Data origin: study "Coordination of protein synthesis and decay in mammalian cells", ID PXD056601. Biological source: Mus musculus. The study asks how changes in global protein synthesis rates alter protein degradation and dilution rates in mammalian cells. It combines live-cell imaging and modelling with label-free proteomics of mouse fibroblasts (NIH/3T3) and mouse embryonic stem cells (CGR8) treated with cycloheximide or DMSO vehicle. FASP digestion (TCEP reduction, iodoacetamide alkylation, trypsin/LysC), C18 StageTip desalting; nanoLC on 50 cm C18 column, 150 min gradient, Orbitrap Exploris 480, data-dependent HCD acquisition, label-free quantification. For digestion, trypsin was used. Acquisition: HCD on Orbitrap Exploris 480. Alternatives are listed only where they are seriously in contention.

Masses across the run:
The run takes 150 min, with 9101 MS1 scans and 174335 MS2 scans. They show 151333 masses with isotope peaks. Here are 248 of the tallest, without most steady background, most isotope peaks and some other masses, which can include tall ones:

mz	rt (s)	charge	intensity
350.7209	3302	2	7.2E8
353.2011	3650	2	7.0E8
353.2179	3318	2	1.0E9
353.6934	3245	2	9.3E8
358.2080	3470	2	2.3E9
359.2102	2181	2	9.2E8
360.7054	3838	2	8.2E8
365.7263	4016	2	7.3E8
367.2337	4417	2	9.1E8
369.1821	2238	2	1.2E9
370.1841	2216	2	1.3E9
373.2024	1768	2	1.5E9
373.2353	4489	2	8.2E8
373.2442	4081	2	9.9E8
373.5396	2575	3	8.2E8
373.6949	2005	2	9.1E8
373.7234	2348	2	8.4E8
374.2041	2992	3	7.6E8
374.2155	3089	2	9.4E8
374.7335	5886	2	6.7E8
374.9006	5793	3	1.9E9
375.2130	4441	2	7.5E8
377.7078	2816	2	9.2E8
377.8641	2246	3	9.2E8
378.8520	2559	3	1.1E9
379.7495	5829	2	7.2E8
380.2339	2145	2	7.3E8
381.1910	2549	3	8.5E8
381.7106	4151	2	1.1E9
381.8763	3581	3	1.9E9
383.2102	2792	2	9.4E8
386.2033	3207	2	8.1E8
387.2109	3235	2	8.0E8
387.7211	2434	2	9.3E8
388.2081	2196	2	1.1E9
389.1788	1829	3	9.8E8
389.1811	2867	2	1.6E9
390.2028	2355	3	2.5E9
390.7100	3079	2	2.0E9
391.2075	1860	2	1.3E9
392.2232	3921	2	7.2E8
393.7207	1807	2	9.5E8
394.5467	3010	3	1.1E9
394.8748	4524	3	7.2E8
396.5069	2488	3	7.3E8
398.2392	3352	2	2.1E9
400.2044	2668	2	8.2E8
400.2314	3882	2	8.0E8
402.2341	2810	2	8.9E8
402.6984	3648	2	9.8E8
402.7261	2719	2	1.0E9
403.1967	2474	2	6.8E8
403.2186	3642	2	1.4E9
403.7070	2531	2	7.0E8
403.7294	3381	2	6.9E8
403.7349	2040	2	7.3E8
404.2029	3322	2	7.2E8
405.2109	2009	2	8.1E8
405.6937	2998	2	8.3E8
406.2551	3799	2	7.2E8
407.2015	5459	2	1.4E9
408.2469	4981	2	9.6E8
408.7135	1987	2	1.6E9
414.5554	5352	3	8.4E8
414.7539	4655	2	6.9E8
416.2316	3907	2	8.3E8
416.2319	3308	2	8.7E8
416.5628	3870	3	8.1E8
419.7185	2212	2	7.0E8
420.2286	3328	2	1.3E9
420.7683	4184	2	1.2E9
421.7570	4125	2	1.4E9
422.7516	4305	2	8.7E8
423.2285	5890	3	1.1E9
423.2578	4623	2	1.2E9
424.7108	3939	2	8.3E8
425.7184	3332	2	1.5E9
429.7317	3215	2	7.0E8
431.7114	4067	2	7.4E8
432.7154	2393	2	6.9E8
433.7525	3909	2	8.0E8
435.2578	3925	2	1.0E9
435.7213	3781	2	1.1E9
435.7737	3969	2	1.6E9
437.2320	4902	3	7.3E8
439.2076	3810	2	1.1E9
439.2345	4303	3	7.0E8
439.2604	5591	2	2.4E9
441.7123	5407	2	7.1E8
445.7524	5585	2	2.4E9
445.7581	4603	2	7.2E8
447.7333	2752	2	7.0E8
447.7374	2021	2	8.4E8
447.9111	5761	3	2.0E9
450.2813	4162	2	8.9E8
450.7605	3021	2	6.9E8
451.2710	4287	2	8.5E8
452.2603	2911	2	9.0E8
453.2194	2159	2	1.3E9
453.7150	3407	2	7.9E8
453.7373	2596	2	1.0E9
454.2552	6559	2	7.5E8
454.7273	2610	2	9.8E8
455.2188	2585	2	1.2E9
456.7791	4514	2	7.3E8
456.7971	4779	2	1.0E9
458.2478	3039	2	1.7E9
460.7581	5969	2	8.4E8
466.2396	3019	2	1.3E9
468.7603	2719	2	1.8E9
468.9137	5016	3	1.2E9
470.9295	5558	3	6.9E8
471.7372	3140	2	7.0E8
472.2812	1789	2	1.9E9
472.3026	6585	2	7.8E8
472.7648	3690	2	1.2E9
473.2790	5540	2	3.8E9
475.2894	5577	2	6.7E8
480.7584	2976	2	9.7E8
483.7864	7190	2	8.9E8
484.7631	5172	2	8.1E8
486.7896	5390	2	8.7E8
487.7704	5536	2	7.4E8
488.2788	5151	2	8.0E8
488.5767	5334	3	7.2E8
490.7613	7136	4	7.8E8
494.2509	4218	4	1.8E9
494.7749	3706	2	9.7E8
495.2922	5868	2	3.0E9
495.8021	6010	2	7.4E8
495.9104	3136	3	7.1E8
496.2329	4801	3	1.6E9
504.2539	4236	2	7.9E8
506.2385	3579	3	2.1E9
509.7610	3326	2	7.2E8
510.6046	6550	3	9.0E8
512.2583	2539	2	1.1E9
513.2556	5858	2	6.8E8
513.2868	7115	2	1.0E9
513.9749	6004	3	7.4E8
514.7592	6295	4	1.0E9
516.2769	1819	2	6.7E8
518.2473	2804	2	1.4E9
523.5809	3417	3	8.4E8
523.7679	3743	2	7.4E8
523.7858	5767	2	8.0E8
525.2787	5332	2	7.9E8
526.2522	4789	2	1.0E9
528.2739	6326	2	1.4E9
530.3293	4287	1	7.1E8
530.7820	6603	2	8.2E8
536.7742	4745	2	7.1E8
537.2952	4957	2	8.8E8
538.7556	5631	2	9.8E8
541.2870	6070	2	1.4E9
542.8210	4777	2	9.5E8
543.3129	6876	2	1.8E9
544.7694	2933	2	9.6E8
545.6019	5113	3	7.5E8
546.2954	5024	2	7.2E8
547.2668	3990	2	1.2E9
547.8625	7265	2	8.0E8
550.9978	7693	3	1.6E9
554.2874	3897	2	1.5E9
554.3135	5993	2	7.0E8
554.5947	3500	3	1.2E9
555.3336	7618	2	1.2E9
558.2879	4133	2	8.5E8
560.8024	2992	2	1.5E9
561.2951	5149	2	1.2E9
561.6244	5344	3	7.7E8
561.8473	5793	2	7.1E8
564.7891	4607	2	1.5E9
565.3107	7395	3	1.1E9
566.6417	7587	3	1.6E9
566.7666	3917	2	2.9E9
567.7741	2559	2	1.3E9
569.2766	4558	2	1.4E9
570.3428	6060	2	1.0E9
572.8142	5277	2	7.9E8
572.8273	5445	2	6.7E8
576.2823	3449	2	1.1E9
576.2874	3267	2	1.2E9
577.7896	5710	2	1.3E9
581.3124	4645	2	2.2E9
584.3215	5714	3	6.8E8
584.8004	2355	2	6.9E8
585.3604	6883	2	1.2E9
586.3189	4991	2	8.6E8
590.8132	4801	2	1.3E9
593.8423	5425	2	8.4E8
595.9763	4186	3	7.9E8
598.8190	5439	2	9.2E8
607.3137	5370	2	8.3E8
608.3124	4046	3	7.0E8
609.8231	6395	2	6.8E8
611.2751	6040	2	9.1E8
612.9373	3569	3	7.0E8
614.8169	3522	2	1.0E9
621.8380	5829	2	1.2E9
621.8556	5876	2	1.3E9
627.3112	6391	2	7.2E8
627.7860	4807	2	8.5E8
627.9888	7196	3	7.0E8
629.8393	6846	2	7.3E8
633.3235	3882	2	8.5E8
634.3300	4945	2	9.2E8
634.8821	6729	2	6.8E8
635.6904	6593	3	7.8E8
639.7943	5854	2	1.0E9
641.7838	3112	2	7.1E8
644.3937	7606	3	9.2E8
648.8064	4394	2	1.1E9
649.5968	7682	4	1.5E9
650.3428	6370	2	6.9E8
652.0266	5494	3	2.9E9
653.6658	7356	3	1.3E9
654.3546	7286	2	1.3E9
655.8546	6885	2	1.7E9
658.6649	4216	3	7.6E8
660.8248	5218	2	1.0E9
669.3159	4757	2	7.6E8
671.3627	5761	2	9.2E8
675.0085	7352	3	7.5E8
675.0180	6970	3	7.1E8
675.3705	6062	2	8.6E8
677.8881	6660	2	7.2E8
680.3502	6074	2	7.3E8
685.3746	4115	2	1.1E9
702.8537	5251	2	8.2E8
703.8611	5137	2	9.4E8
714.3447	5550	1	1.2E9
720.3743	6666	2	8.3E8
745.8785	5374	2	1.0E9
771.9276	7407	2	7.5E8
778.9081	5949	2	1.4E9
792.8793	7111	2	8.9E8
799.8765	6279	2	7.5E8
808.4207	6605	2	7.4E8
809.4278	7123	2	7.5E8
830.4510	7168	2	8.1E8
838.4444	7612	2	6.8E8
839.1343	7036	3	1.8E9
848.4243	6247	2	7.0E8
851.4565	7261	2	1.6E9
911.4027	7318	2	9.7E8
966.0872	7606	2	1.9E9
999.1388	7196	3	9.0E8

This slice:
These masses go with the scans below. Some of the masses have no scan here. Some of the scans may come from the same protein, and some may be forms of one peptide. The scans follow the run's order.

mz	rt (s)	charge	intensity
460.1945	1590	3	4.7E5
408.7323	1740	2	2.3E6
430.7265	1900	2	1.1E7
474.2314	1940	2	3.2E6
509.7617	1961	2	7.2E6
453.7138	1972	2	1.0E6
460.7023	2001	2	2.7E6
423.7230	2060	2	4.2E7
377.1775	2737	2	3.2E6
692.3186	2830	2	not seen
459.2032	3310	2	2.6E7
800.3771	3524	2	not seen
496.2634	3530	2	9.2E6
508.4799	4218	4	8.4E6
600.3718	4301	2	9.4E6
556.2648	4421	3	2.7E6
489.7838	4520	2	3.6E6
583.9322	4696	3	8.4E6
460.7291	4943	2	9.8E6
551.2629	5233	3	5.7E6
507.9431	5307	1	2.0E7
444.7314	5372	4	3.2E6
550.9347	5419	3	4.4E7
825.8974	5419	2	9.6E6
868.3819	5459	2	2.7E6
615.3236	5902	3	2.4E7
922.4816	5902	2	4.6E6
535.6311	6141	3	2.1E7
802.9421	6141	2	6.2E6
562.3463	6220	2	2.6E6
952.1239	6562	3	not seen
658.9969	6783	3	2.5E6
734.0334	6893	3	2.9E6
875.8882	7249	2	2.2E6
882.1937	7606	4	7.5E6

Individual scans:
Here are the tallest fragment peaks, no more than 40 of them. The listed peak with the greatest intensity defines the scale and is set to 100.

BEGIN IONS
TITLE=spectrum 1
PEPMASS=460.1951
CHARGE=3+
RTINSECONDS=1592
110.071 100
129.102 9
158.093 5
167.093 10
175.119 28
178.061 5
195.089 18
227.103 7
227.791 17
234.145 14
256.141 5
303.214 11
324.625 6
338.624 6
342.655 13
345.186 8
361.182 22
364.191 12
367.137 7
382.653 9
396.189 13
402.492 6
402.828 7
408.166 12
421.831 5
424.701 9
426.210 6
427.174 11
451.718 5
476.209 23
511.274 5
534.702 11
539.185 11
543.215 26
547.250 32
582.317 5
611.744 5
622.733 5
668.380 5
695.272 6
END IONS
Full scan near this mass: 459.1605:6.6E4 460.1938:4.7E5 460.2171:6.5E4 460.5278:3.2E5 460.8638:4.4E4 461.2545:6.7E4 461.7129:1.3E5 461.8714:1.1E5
Sequence: VGHGDDNHADADR - 99%
Protein: Phosphatidylinositol-3-phosphate phosphatase MTMR1 (Mtmr1, Q9Z2C4)
Peak assignments: 110.071 immonium H, 547.250 y5, 175.119 y1, 543.215 y10++, 476.209 y4, 361.182 y3, 195.089 internal GH, 342.655 y6++, 408.166 y11+++, 534.702 y10-NH3++, 427.174 y12+++, 167.093 internal GH-CO, 129.102 a2, 367.137 internal DNH, 695.272 b7, 611.744 y11++, 158.093 y1-NH3

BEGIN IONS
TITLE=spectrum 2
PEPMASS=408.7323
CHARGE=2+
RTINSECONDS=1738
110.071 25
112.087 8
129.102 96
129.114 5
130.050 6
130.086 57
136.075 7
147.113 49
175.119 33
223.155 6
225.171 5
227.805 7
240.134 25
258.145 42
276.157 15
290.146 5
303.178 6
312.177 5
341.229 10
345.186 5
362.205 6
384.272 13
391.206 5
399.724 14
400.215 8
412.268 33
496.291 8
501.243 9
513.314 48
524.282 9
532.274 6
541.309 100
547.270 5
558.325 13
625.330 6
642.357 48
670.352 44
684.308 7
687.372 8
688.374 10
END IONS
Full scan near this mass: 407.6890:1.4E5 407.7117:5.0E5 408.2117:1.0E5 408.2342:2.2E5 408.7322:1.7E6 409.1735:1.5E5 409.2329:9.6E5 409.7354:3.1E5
Sequence: RIAAEEK - 95%
Protein: ATP synthase F(0) complex subunit e, mitochondrial (Atp5me, Q06185) (or a close relative)
Peak assignments: 541.309 b5, 129.102 y1-H2O, 130.086 y1-NH3, 147.113 y1, 642.357 a6, 513.314 a5, 670.352 b6, 258.145 y2-H2O, 412.268 b4, 276.157 y2, 399.724 precursor-H2O++, 384.272 a4, 341.229 b3, 524.282 b5-NH3, 112.087 immonium R-NH3, 400.215 precursor-NH3++, 129.114 a1, 547.270 y5

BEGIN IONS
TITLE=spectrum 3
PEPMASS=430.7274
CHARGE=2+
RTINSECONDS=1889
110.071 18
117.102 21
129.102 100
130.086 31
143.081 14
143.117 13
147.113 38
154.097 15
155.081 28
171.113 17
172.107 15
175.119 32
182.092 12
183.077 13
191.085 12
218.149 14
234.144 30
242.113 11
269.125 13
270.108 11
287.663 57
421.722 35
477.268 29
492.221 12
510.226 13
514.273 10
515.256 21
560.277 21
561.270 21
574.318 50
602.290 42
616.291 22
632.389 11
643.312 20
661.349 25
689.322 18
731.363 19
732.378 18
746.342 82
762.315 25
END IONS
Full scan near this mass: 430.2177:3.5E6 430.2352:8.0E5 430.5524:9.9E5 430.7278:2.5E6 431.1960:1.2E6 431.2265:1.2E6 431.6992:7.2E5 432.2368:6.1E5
Sequence: QASPGSVSK - 99%
Protein: Insulin-like growth factor 2 mRNA-binding protein 3 (Igf2bp3, Q9CPN8)
Peak assignments: 129.102 y1-H2O, 287.663 y6++, 574.318 y6, 147.113 y1, 421.722 precursor-H2O++, 130.086 y1-NH3, 234.144 y2, 477.268 y5, 661.349 y7, 732.378 y8, 172.107 a2, 269.125 b3-H2O, 183.077 b2-NH3, 510.226 b6-H2O, 182.092 b2-H2O, 270.108 b3-NH3, 242.113 internal SPG

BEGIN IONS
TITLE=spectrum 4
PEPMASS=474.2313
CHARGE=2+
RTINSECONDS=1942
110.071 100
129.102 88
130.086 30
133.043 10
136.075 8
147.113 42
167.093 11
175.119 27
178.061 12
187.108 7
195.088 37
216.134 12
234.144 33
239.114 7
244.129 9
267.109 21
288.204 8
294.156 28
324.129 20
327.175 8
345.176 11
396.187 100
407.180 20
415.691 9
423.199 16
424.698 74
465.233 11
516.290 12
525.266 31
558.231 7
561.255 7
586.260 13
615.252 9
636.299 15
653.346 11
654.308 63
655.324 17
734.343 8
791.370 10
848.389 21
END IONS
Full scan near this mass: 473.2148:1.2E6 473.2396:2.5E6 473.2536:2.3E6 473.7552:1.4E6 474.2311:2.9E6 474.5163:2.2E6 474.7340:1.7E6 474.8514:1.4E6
Sequence: VGHEYQSK - 99%
Protein: Src substrate cortactin (Cttn, Q60598)
Peak assignments: 110.071 immonium H, 396.187 y6++, 129.102 a2, 424.698 y7++, 654.308 y5, 147.113 y1, 195.088 internal GH, 234.144 y2, 525.266 y4, 130.086 y1-NH3, 294.156 b3, 848.389 y7, 267.109 internal HE, 324.129 internal GHE, 423.199 b4, 636.299 y5-H2O, 586.260 b5, 216.134 y2-H2O, 345.176 y3-NH3, 167.093 internal GH-CO, 791.370 y6, 415.691 y7-H2O++, 136.075 immonium Y, 239.114 internal HE-CO, 558.231 internal HEYQ

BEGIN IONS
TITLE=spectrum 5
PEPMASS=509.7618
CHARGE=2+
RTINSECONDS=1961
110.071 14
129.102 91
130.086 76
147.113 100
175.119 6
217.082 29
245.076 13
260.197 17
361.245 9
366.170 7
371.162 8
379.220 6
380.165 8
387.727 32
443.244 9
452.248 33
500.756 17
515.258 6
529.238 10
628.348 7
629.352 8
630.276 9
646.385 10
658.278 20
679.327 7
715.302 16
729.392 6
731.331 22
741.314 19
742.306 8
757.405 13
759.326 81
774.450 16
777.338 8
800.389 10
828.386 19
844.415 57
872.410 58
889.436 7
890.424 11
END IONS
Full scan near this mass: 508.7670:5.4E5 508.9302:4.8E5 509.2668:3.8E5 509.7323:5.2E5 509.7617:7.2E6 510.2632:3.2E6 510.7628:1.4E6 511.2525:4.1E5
Sequence: DEQRETLK - 99%
Protein: Alanine--tRNA ligase, cytoplasmic (Aars1, Q8BGQ7)
Peak assignments: 147.113 y1, 129.102 y1-H2O, 759.326 b6, 130.086 y1-NH3, 872.410 b7, 844.415 a7, 452.248 y7++, 387.727 y6++, 217.082 a2, 731.331 a6, 658.278 b5, 741.314 b6-H2O, 500.756 precursor-H2O++, 260.197 y2, 774.450 y6, 245.076 b2, 529.238 b4, 646.385 y5, 361.245 y3, 443.244 y7-H2O++, 380.165 b6++, 371.162 b6-H2O++, 742.306 b6-NH3, 515.258 internal QRET

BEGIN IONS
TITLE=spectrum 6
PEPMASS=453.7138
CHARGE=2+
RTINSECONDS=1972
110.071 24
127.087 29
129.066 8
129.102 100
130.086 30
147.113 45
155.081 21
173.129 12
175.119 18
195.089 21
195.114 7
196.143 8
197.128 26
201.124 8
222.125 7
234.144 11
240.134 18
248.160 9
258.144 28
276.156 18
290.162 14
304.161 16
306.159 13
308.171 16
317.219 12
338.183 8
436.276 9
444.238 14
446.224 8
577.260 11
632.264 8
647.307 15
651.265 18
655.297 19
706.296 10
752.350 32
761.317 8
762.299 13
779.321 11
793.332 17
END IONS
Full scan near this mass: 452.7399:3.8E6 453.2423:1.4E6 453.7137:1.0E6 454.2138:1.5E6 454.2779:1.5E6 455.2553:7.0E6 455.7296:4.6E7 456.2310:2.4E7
Sequence: LSEASDER - 90%
Protein: Protein FAM91A1 (Fam91a1, Q3UVG3)
Peak assignments: 175.119 y1, 793.332 y7, 304.161 y2, 173.129 a2, 577.260 y5, 706.296 y6, 201.124 b2

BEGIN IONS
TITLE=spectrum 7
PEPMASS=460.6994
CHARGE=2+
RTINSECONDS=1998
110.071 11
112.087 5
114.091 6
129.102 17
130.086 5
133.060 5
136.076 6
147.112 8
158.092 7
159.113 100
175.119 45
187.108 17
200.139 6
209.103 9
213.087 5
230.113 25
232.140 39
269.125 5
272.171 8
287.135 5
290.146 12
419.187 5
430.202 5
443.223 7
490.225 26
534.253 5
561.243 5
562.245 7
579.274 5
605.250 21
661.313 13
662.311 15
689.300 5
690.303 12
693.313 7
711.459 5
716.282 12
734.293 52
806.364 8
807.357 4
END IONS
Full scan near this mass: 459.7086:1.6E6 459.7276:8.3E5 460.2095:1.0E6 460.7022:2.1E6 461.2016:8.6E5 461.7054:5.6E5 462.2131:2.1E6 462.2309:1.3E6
Sequence: SVEDAEDR - 99%
Protein: Signal peptide peptidase-like 2A (Sppl2a, Q9JJF9)
Peak assignments: 159.113 a2, 734.293 y6, 175.119 y1, 490.225 y4, 605.250 y5, 187.108 b2, 290.146 y2, 716.282 y6-H2O, 158.092 y1-NH3, 419.187 y3, 112.087 immonium R-NH3

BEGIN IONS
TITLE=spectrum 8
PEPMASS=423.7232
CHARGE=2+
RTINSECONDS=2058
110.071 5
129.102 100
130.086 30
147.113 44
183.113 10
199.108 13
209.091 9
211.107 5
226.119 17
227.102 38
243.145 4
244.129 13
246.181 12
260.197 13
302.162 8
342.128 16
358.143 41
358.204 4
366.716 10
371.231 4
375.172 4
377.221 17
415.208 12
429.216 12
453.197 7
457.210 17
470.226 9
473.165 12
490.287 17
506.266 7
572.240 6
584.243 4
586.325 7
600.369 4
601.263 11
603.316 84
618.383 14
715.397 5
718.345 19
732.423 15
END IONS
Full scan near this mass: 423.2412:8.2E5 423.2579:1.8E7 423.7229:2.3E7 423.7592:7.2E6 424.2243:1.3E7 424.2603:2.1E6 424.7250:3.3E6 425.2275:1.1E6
Sequence: KDPEMVK - 99%
Protein: Alanine--tRNA ligase, cytoplasmic (Aars1, Q8BGQ7)
Peak assignments: 129.102 y1-H2O, 603.316 y5, 147.113 y1, 358.143 internal PEM, 227.102 b2-NH3, 130.086 y1-NH3, 718.345 y6, 226.119 b2-H2O, 457.210 internal PEMV, 377.221 y3, 342.128 internal DPE, 244.129 b2, 246.181 y2, 415.208 precursor-NH3++, 601.263 b5, 470.226 b4, 302.162 y5++, 453.197 b4-NH3, 506.266 y4, 584.243 b5-NH3

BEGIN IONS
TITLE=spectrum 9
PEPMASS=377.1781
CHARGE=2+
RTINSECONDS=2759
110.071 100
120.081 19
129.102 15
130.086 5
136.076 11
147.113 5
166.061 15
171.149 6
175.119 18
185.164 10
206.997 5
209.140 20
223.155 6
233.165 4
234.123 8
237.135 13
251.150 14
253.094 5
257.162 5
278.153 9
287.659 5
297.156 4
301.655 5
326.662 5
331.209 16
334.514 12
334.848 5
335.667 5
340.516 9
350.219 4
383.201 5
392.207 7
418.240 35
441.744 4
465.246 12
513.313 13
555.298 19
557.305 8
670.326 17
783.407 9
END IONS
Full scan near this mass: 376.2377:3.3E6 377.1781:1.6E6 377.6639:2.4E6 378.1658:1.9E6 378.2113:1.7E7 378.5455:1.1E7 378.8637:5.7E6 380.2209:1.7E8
Sequence: unknown

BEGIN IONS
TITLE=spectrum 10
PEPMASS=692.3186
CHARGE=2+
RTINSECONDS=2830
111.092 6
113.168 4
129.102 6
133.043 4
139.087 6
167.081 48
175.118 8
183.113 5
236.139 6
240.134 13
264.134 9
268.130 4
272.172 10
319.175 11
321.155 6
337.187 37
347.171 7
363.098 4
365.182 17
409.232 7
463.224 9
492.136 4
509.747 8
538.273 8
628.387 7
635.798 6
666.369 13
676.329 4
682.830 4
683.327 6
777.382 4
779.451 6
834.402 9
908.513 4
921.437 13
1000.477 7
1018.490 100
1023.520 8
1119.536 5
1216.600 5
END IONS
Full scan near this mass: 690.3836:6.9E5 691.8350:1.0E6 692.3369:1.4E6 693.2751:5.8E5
Sequence: (ac)-ASC(cam)DEIKEHPR - 99%
Protein: Septin-10 (Septin10, Q8C650)
Peak assignments: 666.369 y5, 272.172 y2, 538.273 y4, 1023.520 y8, 175.118 y1, 409.232 y3, 635.798 y10++, 779.451 y6, 133.043 immonium C(cam)

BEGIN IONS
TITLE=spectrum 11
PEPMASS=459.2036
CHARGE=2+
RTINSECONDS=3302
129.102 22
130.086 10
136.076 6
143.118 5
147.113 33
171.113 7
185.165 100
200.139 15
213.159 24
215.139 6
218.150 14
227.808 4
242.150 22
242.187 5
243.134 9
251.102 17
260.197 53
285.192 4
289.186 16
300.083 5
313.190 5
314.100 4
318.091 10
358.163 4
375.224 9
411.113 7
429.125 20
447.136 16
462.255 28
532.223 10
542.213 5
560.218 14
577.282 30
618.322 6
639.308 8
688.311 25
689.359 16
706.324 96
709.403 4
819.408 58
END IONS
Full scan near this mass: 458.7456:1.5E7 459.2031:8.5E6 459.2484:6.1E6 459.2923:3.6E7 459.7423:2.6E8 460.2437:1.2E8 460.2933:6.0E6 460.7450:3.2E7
Sequence: DYSSGFGGK - 90%
Protein: Src substrate cortactin (Cttn, Q60598)
Peak assignments: 147.113 y1, 129.102 y1-H2O, 251.102 a2, 130.086 y1-NH3, 639.308 y7, 136.076 immonium Y

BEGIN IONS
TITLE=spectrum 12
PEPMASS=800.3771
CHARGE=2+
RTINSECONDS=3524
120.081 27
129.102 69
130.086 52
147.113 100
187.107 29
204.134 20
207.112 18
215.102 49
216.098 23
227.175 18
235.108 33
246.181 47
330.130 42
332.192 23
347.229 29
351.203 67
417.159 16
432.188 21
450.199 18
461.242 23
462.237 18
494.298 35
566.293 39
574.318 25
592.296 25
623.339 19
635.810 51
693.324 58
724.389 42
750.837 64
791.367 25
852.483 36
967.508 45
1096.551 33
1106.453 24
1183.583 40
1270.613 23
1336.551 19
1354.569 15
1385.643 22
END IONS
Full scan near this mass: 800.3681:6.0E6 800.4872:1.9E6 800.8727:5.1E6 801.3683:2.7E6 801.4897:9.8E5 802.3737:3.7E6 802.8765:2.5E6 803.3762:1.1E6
Sequence: VDDSSEDKTEFTVK - 90%
Protein: Alanine--tRNA ligase, cytoplasmic (Aars1, Q8BGQ7)
Peak assignments: 147.113 y1, 129.102 y1-H2O, 750.837 y13++, 693.324 y12++, 130.086 y1-NH3, 635.810 y11++, 215.102 b2, 246.181 y2, 967.508 y8, 330.130 b3, 724.389 y6, 1183.583 y10, 852.483 y7, 494.298 y4, 1096.551 y9, 187.107 a2, 347.229 y3, 120.081 immonium F, 592.296 y10++, 791.367 precursor-H2O++, 1106.453 b10, 1270.613 y11, 1385.643 y12, 1336.551 b12-H2O, 623.339 y5, 417.159 b4, 1354.569 b12

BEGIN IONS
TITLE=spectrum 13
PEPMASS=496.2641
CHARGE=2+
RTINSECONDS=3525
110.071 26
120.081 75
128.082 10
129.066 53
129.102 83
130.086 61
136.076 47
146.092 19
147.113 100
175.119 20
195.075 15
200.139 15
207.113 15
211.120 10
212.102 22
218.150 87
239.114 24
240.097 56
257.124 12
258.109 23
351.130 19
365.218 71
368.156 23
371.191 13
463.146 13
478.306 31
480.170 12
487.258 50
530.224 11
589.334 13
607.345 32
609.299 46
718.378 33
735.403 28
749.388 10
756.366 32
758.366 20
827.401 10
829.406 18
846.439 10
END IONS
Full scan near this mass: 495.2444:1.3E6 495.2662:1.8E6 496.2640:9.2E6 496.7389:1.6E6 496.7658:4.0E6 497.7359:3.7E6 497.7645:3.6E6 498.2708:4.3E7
Sequence: QQQELFAK - 99%
Protein: Protein Dr1 (Dr1, Q91WV0)
Peak assignments: 147.113 y1, 218.150 y2, 129.102 y1-H2O, 120.081 immonium F, 365.218 y3, 130.086 y1-NH3, 240.097 b2-NH3, 487.258 precursor-H2O++, 609.299 b5-H2O, 718.378 y6-NH3, 607.345 y5, 756.366 b6-H2O, 478.306 y4, 735.403 y6, 239.114 b2-H2O, 368.156 b3-NH3, 258.109 internal QE, 200.139 y2-H2O, 589.334 y5-H2O, 371.191 internal QEL, 257.124 b2, 846.439 y7-NH3, 827.401 b7-H2O

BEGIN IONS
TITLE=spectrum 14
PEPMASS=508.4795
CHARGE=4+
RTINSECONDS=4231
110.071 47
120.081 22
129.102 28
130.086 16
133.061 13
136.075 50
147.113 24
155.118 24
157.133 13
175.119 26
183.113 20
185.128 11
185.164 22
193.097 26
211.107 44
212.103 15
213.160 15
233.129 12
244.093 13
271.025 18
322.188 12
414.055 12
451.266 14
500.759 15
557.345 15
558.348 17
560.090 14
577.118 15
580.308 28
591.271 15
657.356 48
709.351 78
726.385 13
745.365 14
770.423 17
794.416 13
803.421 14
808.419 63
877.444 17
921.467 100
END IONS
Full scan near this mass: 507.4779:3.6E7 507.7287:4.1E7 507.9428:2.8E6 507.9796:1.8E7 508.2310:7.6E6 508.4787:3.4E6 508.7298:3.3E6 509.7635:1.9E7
Sequence: no peptide assigned

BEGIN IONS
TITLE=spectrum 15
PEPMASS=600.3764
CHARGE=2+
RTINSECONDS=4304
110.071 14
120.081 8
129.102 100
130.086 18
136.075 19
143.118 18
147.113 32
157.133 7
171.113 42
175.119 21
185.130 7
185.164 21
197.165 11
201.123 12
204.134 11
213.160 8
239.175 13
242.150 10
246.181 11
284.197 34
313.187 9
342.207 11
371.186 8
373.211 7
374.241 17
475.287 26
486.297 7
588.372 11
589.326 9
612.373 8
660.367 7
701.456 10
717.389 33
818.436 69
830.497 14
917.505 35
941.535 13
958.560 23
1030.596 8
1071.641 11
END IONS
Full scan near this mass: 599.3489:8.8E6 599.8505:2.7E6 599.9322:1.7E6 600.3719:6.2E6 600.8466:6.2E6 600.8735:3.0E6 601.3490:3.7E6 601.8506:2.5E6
Sequence: KIQEILTQVK - 90%
Protein: Insulin-like growth factor 2 mRNA-binding protein 3 (Igf2bp3, Q9CPN8)
Peak assignments: 129.102 y1-H2O, 147.113 y1, 475.287 y4, 958.560 y8, 130.086 y1-NH3, 374.241 y3, 830.497 y7, 941.535 y8-NH3, 588.372 y5, 1071.641 y9, 246.181 y2, 701.456 y6, 612.373 b5
Apparently also in the isolation window: VAIVTGANTGIGK (2+), giving 171.113 b2, 204.134 y2, 284.197 b3, 589.326 y6, 660.367 y7, 717.389 y8, 818.436 y9, 917.505 y10, 1030.596 y11

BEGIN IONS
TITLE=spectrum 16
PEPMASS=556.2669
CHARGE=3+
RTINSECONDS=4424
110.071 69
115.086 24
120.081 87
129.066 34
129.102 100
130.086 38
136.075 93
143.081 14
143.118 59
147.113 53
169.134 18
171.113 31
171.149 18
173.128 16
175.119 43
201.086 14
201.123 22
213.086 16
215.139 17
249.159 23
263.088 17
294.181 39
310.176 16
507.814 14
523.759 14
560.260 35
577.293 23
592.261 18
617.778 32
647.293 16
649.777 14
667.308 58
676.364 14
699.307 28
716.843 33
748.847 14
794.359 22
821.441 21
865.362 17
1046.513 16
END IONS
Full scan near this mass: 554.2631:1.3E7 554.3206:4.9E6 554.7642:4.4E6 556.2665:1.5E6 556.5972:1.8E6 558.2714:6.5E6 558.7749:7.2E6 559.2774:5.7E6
Sequence: GLVVDM(ox)NGFEEERR - 90%
Protein: Alanine--tRNA ligase, cytoplasmic (Aars1, Q8BGQ7)
Peak assignments: 120.081 immonium F, 143.118 a2, 667.308 y11-CH4SO++, 175.119 y1, 560.260 y9-CH4SO++, 716.843 y12-CH4SO++, 617.778 y10-CH4SO++, 171.113 b2, 699.307 y11++, 592.261 y9++, 649.777 y10++, 748.847 y12++

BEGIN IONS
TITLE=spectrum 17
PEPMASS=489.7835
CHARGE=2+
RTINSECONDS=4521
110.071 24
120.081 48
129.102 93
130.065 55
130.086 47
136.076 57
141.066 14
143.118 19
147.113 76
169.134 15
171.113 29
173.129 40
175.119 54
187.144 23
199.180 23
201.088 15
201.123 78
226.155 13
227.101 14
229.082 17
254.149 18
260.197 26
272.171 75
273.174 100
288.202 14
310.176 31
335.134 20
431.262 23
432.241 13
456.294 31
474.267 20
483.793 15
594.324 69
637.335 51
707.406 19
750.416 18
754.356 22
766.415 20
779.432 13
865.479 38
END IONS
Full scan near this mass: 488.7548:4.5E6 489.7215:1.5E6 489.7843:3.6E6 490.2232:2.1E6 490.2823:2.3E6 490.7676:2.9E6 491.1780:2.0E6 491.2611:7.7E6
Sequence: IGTIYGNLK - 99%
Protein: Alanine--tRNA ligase, cytoplasmic (Aars1, Q8BGQ7)
Peak assignments: 129.102 y1-H2O, 147.113 y1, 594.324 y5, 136.076 immonium Y, 130.086 y1-NH3, 865.479 y8, 171.113 b2, 260.197 y2, 431.262 y4, 335.134 internal YGN, 143.118 a2, 707.406 y6, 254.149 b3-H2O

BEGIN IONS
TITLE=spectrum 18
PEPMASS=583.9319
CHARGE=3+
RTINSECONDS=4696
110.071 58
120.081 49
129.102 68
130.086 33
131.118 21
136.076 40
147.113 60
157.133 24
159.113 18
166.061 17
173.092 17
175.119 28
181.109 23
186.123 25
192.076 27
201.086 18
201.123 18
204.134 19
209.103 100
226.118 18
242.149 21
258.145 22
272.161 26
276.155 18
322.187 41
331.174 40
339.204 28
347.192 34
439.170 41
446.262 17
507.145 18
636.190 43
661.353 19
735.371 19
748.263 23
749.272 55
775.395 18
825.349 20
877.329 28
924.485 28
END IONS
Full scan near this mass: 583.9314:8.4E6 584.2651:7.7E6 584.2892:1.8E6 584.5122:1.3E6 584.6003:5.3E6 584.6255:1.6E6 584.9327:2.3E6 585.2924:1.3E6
Sequence: unknown

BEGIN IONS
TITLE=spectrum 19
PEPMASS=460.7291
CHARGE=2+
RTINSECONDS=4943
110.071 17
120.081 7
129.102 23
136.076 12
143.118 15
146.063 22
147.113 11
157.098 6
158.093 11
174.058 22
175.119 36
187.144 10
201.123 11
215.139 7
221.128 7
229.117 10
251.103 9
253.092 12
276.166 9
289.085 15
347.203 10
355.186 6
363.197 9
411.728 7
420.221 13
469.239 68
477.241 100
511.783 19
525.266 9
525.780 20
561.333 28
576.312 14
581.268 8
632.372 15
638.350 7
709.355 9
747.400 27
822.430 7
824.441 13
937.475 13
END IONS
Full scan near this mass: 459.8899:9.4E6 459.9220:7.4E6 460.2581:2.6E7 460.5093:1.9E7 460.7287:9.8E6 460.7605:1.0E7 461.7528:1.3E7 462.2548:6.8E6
Sequence: (ac)-MDATLTAR - 99%
Protein: Alanine--tRNA ligase, cytoplasmic (Aars1, Q8BGQ7)
Peak assignments: 175.119 y1, 561.333 y5, 747.400 y7, 174.058 b1, 146.063 a1, 632.372 y6, 289.085 b2, 158.093 y1-NH3, 347.203 y3
Apparently also in the isolation window: LDKSQIHDIVLVGGSTR (4+), giving 229.117 b2, 276.166 y2, 363.197 y3, 420.221 y4, 477.241 y5, 576.312 y6, 937.475 b8

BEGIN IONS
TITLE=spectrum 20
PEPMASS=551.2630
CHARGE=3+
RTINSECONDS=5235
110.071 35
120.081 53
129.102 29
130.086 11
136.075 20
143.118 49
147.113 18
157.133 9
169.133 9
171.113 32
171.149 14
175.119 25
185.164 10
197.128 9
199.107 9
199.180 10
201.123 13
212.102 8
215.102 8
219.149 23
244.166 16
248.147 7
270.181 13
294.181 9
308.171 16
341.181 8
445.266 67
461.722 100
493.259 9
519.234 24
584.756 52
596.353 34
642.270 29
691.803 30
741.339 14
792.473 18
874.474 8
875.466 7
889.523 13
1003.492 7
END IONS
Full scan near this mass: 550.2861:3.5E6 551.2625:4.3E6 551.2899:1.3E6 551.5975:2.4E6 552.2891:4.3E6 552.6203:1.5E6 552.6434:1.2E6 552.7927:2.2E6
Relative to scan 16, the neutral mass is about 15.01 Da lighter. Shared peaks include that scan's b2 and y1. Moved by the same mass, divided by the ion's charge: that scan's y9++ to 584.756, y10++ to 642.270, y11++ to 691.803, y12++ to 741.339.
Sequence: GLVVDMN(deam)GFEEERR - 99%
Protein: Alanine--tRNA ligase, cytoplasmic (Aars1, Q8BGQ7)
Peak assignments: 461.722 y7++, 120.081 immonium F, 584.756 y9++, 143.118 a2, 171.113 b2, 691.803 y11++, 642.270 y10++, 175.119 y1, 519.234 y8++, 741.339 y12++, 270.181 b3, 215.102 internal VD

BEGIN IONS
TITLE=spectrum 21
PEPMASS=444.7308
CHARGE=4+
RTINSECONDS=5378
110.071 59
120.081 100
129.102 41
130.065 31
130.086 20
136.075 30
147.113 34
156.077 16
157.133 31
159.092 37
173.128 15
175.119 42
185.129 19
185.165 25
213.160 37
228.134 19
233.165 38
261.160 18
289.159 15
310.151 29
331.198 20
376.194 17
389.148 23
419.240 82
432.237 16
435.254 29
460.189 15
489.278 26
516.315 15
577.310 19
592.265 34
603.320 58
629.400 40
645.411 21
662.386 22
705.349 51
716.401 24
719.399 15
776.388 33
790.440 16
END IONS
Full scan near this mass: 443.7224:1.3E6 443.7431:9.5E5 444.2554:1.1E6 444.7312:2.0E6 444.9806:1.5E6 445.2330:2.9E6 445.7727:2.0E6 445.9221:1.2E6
Sequence: IC(cam)DIAINWAGGLHHAK - 90%
Protein: Histone deacetylase 3 (Hdac3, O88895)
Peak assignments: 110.071 immonium H, 129.102 y1-H2O, 159.092 immonium W, 147.113 y1, 389.148 b3, 662.386 y6, 130.086 y1-NH3, 790.440 y8, 719.399 y7

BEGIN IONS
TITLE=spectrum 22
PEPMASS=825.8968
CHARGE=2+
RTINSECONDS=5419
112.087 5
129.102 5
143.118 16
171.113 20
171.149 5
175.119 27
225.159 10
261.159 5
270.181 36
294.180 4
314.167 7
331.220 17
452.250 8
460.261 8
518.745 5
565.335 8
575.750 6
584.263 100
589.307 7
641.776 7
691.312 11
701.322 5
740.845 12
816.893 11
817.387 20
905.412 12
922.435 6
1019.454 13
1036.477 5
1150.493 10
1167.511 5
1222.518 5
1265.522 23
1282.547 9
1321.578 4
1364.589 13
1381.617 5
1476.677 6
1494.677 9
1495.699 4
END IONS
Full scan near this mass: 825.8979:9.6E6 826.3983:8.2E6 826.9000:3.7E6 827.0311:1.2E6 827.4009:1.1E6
Relative to scan 20, this peptide measures about 0.99 Da lighter. The peaks in common include that scan's b2, b3 and y1. Moved by the same mass, divided by the ion's charge: that scan's y8++ to 518.745, y9++ to 584.263, y10++ to 641.776, y11++ to 691.312, y12++ to 740.845.
Sequence: GLVVDMNGFEEERR - 99%
Protein: Alanine--tRNA ligase, cytoplasmic (Aars1, Q8BGQ7)
Peak assignments: 584.263 y9++, 270.181 b3, 175.119 y1, 1265.522 y10-NH3, 171.113 b2, 817.387 precursor-NH3++, 331.220 y2, 143.118 a2, 1019.454 y8-NH3, 1364.589 y11-NH3, 905.412 y7-NH3, 740.845 y12++, 691.312 y11++, 816.893 precursor-H2O++, 1150.493 y9-NH3, 1282.547 y10, 460.261 y3, 641.776 y10++, 589.307 y4, 575.750 y9-NH3++, 1476.677 b13, 922.435 y7, 112.087 immonium R-NH3, 701.322 y5-NH3, 1381.617 y11, 1036.477 y8, 1167.511 y9, 518.745 y8++

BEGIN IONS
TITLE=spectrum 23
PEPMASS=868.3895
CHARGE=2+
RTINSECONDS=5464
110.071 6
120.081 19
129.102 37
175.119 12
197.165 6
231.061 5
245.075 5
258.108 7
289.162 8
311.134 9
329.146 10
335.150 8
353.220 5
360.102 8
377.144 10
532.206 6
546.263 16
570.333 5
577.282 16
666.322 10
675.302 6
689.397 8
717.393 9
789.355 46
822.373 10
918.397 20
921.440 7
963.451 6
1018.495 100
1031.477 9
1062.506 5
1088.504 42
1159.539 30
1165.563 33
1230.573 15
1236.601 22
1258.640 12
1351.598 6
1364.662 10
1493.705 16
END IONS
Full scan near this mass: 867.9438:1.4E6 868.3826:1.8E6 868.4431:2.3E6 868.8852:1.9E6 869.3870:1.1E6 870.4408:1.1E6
Sequence: FGGDEAAGLEPDLEC(cam)R - 90%
Protein: Alanine--tRNA ligase, cytoplasmic (Aars1, Q8BGQ7)
Peak assignments: 789.355 y6, 1088.504 y9, 1159.539 y10, 918.397 y7, 120.081 immonium F, 577.282 y4, 1230.573 y11, 175.119 y1, 329.146 internal EAAG, 377.144 b4, 1031.477 y8, 335.150 y2

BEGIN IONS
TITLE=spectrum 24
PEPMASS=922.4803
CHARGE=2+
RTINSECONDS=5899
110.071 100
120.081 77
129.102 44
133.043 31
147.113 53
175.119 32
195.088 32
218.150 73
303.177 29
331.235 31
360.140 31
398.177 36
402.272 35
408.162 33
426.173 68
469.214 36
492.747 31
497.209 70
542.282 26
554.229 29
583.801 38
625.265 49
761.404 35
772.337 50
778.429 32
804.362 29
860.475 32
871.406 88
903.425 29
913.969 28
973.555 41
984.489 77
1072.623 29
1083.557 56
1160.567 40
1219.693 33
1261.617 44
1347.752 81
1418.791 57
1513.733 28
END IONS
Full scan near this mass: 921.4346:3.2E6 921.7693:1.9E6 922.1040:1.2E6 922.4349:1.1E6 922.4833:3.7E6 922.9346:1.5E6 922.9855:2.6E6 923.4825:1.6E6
Sequence: NSSHAGAFVIVTEEAIAK - 99%
Protein: Alanine--tRNA ligase, cytoplasmic (Aars1, Q8BGQ7)
Peak assignments: 110.071 immonium H, 871.406 b9, 1347.752 y13, 120.081 immonium F, 984.489 b10, 218.150 y2, 497.209 b5, 426.173 b4, 1418.791 y14, 1083.557 b11, 147.113 y1, 772.337 b8, 625.265 b7, 129.102 y1-H2O, 973.555 y9, 583.801 b12-H2O++, 469.214 a5, 398.177 a4, 402.272 y4, 761.404 y7, 408.162 b4-H2O, 1219.693 y11, 860.475 y8, 778.429 y15++, 360.140 internal TEE, 331.235 y3, 492.747 b10++, 554.229 b6, 1072.623 y10, 1513.733 b15, 913.969 precursor-NH3++, 542.282 b11++

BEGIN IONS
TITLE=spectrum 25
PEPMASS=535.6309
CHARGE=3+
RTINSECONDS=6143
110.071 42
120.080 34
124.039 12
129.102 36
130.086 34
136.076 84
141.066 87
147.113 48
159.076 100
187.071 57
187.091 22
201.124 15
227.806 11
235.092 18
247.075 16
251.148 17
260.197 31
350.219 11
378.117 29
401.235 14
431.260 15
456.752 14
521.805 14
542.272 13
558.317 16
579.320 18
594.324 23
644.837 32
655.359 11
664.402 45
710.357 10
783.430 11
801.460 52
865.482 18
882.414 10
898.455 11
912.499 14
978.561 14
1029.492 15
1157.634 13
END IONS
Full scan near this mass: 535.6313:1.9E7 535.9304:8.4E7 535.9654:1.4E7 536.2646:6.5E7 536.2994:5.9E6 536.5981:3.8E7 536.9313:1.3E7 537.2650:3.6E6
Against scan 17, this peptide measures about 626.32 Da heavier. Shared peaks include that scan's y1, y2, y4, y5 and y8.
Sequence: GGYVLHIGTIYGNLK - 99%
Protein: Alanine--tRNA ligase, cytoplasmic (Aars1, Q8BGQ7)
Peak assignments: 136.076 immonium Y, 147.113 y1, 110.071 immonium H, 129.102 y1-H2O, 130.086 y1-NH3, 260.197 y2, 594.324 y5, 865.482 y8, 558.317 y10++, 431.260 y4, 978.561 y9, 350.219 internal VLH

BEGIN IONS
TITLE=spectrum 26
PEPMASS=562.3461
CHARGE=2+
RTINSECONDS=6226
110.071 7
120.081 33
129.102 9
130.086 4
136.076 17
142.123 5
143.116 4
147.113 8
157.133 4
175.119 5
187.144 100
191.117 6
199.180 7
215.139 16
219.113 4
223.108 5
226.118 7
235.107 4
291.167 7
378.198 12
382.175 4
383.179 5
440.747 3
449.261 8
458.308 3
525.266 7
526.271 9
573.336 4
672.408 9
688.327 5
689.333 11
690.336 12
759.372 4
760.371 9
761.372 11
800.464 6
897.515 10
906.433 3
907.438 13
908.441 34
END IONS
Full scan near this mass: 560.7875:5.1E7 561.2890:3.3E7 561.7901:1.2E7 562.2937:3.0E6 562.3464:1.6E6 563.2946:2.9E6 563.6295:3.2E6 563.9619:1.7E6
Sequence: LLPQVDAVLR - 90%
Protein: Zinc finger CCHC domain-containing protein 2 (Zcchc2, Q69ZB8)
Peak assignments: 897.515 y8, 672.408 y6, 449.261 y8++, 199.180 a2, 800.464 y7, 175.119 y1, 573.336 y5, 458.308 y4, 440.747 y8-NH3++
Apparently also in the isolation window: TIFAYFSGSK (2+), giving 147.113 y1, 215.139 b2, 291.167 y3, 378.198 y4, 525.266 y5, 688.327 y6, 759.372 y7, 906.433 y8

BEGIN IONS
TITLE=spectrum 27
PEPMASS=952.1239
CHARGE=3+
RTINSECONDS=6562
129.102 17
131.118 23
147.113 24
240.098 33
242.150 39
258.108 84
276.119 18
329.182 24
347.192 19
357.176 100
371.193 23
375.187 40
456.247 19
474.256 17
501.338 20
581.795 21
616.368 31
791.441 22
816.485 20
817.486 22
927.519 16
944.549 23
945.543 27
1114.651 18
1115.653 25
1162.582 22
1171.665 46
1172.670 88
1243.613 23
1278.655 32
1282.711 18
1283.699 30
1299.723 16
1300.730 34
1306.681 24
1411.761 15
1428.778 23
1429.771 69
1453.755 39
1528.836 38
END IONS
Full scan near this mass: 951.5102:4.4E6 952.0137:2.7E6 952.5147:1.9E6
Sequence: LQEMGFVDMGPENKPLSLQETYEAK - 60%
Protein: Septin-10 (Septin10, Q8C650), if the peptide is right
Peak assignments: 242.150 b2, 1278.655 y11, 147.113 y1, 329.182 y3-H2O, 371.193 b3, 347.192 y3, 129.102 y1-H2O
Apparently also in the isolation window: STSVVEQGGIQTVDQLIK (2+), giving 276.119 b3, 375.187 b4, 474.256 b5, 501.338 y4, 616.368 y5, 816.485 y7, 1114.651 y10, 1171.665 y11, 1299.723 y12

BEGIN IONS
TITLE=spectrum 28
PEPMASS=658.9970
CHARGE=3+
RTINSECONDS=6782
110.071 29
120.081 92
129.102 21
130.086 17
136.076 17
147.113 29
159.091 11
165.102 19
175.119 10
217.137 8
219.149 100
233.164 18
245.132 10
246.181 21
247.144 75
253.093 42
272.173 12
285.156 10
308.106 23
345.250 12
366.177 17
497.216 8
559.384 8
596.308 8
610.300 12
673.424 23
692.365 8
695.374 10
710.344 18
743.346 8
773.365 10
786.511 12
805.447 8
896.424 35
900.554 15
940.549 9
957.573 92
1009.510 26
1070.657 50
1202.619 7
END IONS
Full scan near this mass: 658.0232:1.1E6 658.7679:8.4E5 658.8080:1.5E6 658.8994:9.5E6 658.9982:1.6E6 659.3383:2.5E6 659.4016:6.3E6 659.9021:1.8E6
Sequence: DHLMLYPYHLSDIMVK - 99%
Protein: Protein FAM91A1 (Fam91a1, Q3UVG3)
Peak assignments: 253.093 b2, 147.113 y1, 110.071 immonium H, 246.181 y2, 129.102 y1-H2O, 130.086 y1-NH3, 136.076 immonium Y, 366.177 b3, 610.300 b5, 773.365 b6, 743.346 b12++, 497.216 b4, 692.365 y6, 805.447 y7, 1202.619 y10
Apparently also in the isolation window: VFIGNLNTLVVK (2+), giving 247.144 b2, 345.250 y3, 559.384 y5, 673.424 y6, 786.511 y7, 900.554 y8, 957.573 y9, 1070.657 y10

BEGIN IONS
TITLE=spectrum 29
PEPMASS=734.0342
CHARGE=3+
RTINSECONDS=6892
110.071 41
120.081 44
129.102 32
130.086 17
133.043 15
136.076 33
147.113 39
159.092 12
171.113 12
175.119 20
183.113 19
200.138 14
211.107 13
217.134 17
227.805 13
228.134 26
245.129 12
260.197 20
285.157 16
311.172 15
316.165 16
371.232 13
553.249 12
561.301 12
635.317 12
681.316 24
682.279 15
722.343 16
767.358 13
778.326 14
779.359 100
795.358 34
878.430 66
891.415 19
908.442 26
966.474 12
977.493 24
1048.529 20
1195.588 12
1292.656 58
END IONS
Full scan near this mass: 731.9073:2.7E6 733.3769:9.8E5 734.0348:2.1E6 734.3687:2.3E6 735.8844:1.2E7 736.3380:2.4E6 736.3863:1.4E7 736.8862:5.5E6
Sequence: INGAMNGHLPFAVVGSMDEIK - 99%
Protein: Septin-10 (Septin10, Q8C650)
Peak assignments: 779.359 y7, 878.430 y8, 1292.656 y12, 120.081 immonium F, 110.071 immonium H, 147.113 y1, 795.358 b8, 129.102 y1-H2O, 228.134 b2, 908.442 b9, 977.493 y9, 1048.529 y10, 260.197 y2, 891.415 b9-NH3, 130.086 y1-NH3, 217.134 internal PF-CO, 285.157 b3, 722.343 y6, 316.165 internal PFA, 778.326 b8-NH3, 200.138 a2, 211.107 b2-NH3, 767.358 a8, 371.232 y3-H2O, 245.129 internal PF, 171.113 internal AV

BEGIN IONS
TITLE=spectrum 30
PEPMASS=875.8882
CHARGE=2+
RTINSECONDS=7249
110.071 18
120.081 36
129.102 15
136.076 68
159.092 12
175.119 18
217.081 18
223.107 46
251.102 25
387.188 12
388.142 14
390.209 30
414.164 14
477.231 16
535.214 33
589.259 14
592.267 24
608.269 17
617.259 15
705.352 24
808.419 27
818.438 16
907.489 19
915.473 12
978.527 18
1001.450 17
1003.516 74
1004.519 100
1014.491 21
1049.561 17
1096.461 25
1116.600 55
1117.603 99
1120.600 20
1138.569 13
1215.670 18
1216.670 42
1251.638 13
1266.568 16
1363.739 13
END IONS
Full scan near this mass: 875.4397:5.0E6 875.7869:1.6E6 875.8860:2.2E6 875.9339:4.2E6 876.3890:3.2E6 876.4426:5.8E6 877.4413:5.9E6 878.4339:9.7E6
Sequence: SYYAGIMEDIMNSEK - 90%
Protein: Protein FAM91A1 (Fam91a1, Q3UVG3)
Peak assignments: 136.076 immonium Y, 223.107 a2, 1096.461 y9, 251.102 b2, 608.269 y5, 1266.568 y11, 477.231 y4, 129.102 y1-H2O, 414.164 b3

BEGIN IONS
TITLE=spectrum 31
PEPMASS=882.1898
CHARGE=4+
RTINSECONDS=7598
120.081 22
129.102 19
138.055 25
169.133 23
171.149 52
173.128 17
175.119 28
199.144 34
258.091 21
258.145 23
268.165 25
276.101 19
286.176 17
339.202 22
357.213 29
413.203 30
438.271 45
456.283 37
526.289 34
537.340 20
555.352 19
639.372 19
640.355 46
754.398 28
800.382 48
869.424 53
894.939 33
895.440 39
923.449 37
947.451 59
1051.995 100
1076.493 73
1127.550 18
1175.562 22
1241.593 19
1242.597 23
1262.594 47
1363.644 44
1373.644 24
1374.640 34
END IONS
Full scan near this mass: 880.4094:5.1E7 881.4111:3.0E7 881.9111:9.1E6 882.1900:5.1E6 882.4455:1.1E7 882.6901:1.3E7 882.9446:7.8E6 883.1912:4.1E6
Sequence: VVSIGVPVSELLDDPC(cam)GPAGSLTSVEFC(cam)GGTHLR - 90%
Protein: Alanine--tRNA ligase, cytoplasmic (Aars1, Q8BGQ7)
Peak assignments: 1051.995 y20++, 1076.493 y9, 947.451 y8, 171.149 a2, 800.382 y7, 1262.594 y11, 640.355 y6, 438.271 b5-H2O, 1363.644 y12, 895.440 y17++ isotope, 923.449 y18++, 456.283 b5, 526.289 internal PVSEL, 199.144 b2, 894.939 y17++, 413.203 internal PVSE, 357.213 internal VSIG, 175.119 y1, 268.165 b3-H2O, 258.145 internal SIG, 1175.562 y10, 120.081 immonium F, 258.091 internal PC(cam), 537.340 b6-H2O, 555.352 b6, 639.372 internal PVSELL, 286.176 b3

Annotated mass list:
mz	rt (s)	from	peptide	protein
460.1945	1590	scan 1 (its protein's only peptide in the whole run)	VGHGDDNHADADR	Mtmr1 (rests on one peptide)
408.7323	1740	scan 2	RIAAEEK	Atp5me (or a close relative)
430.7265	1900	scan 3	QASPGSVSK	Igf2bp3
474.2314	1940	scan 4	VGHEYQSK	Cttn
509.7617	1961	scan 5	DEQRETLK	Aars1
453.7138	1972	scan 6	LSEASDER	Fam91a1
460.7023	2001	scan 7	SVEDAEDR	Sppl2a
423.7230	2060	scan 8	KDPEMVK	Aars1
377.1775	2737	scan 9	unknown	-
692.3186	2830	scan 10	(ac)-ASC(cam)DEIKEHPR	Septin10
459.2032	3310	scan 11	DYSSGFGGK	Cttn
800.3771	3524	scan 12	VDDSSEDKTEFTVK	Aars1
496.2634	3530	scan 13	QQQELFAK	Dr1
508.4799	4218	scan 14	unknown	-
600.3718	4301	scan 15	KIQEILTQVK	Igf2bp3
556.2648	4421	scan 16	GLVVDM(ox)NGFEEERR	Aars1
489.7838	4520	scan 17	IGTIYGNLK	Aars1
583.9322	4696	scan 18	unknown	-
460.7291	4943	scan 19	(ac)-MDATLTAR	Aars1
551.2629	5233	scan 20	GLVVDMN(deam)GFEEERR	Aars1
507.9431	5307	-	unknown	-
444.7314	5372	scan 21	IC(cam)DIAINWAGGLHHAK	Hdac3
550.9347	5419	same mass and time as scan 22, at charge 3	GLVVDMNGFEEERR	Aars1
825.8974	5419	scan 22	GLVVDMNGFEEERR	Aars1
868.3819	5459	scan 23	FGGDEAAGLEPDLEC(cam)R	Aars1
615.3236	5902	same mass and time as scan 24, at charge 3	NSSHAGAFVIVTEEAIAK	Aars1
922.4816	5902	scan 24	NSSHAGAFVIVTEEAIAK	Aars1
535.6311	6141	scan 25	GGYVLHIGTIYGNLK	Aars1
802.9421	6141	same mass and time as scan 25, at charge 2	GGYVLHIGTIYGNLK	Aars1
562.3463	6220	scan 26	LLPQVDAVLR	Zcchc2
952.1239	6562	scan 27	LQEMGFVDMGPENKPLSLQETYEAK (uncertain)	Septin10, if the peptide is right
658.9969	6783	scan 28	DHLMLYPYHLSDIMVK	Fam91a1
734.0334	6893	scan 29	INGAMNGHLPFAVVGSMDEIK	Septin10
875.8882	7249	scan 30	SYYAGIMEDIMNSEK	Fam91a1
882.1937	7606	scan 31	VVSIGVPVSELLDDPC(cam)GPAGSLTSVEFC(cam)GGTHLR	Aars1

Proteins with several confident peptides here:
- Scans 3 and 15: 2 peptides of Insulin-like growth factor 2 mRNA-binding protein 3 (Igf2bp3, Q9CPN8). These scans cover residues 182-190 and 552-561 of its 579 residues.
- Scans 4 and 11: 2 peptides of Src substrate cortactin (Cttn, Q60598). These scans cover residues 100-107 and 153-161 of its 546 residues.
- Scans 5, 8, 12, 16, 17, 19, 20, 22, 23, 24, 25 and 31: 10 peptides of Alanine--tRNA ligase, cytoplasmic (Aars1, Q8BGQ7). These scans cover residues 1-8, 138-153, 366-372, 433-446, 551-564, 570-584, 696-747 and 813-820 of its 968 residues.
- Scans 6, 28 and 30: 3 peptides of Protein FAM91A1 (Fam91a1, Q3UVG3). These scans cover residues 73-88, 96-110 and 670-677 of its 837 residues.
- Scans 10 and 29: 2 peptides of Septin-10 (Septin10, Q8C650). These scans cover residues 2-12 and 222-242 of its 452 residues. Scan 27 may belong here too.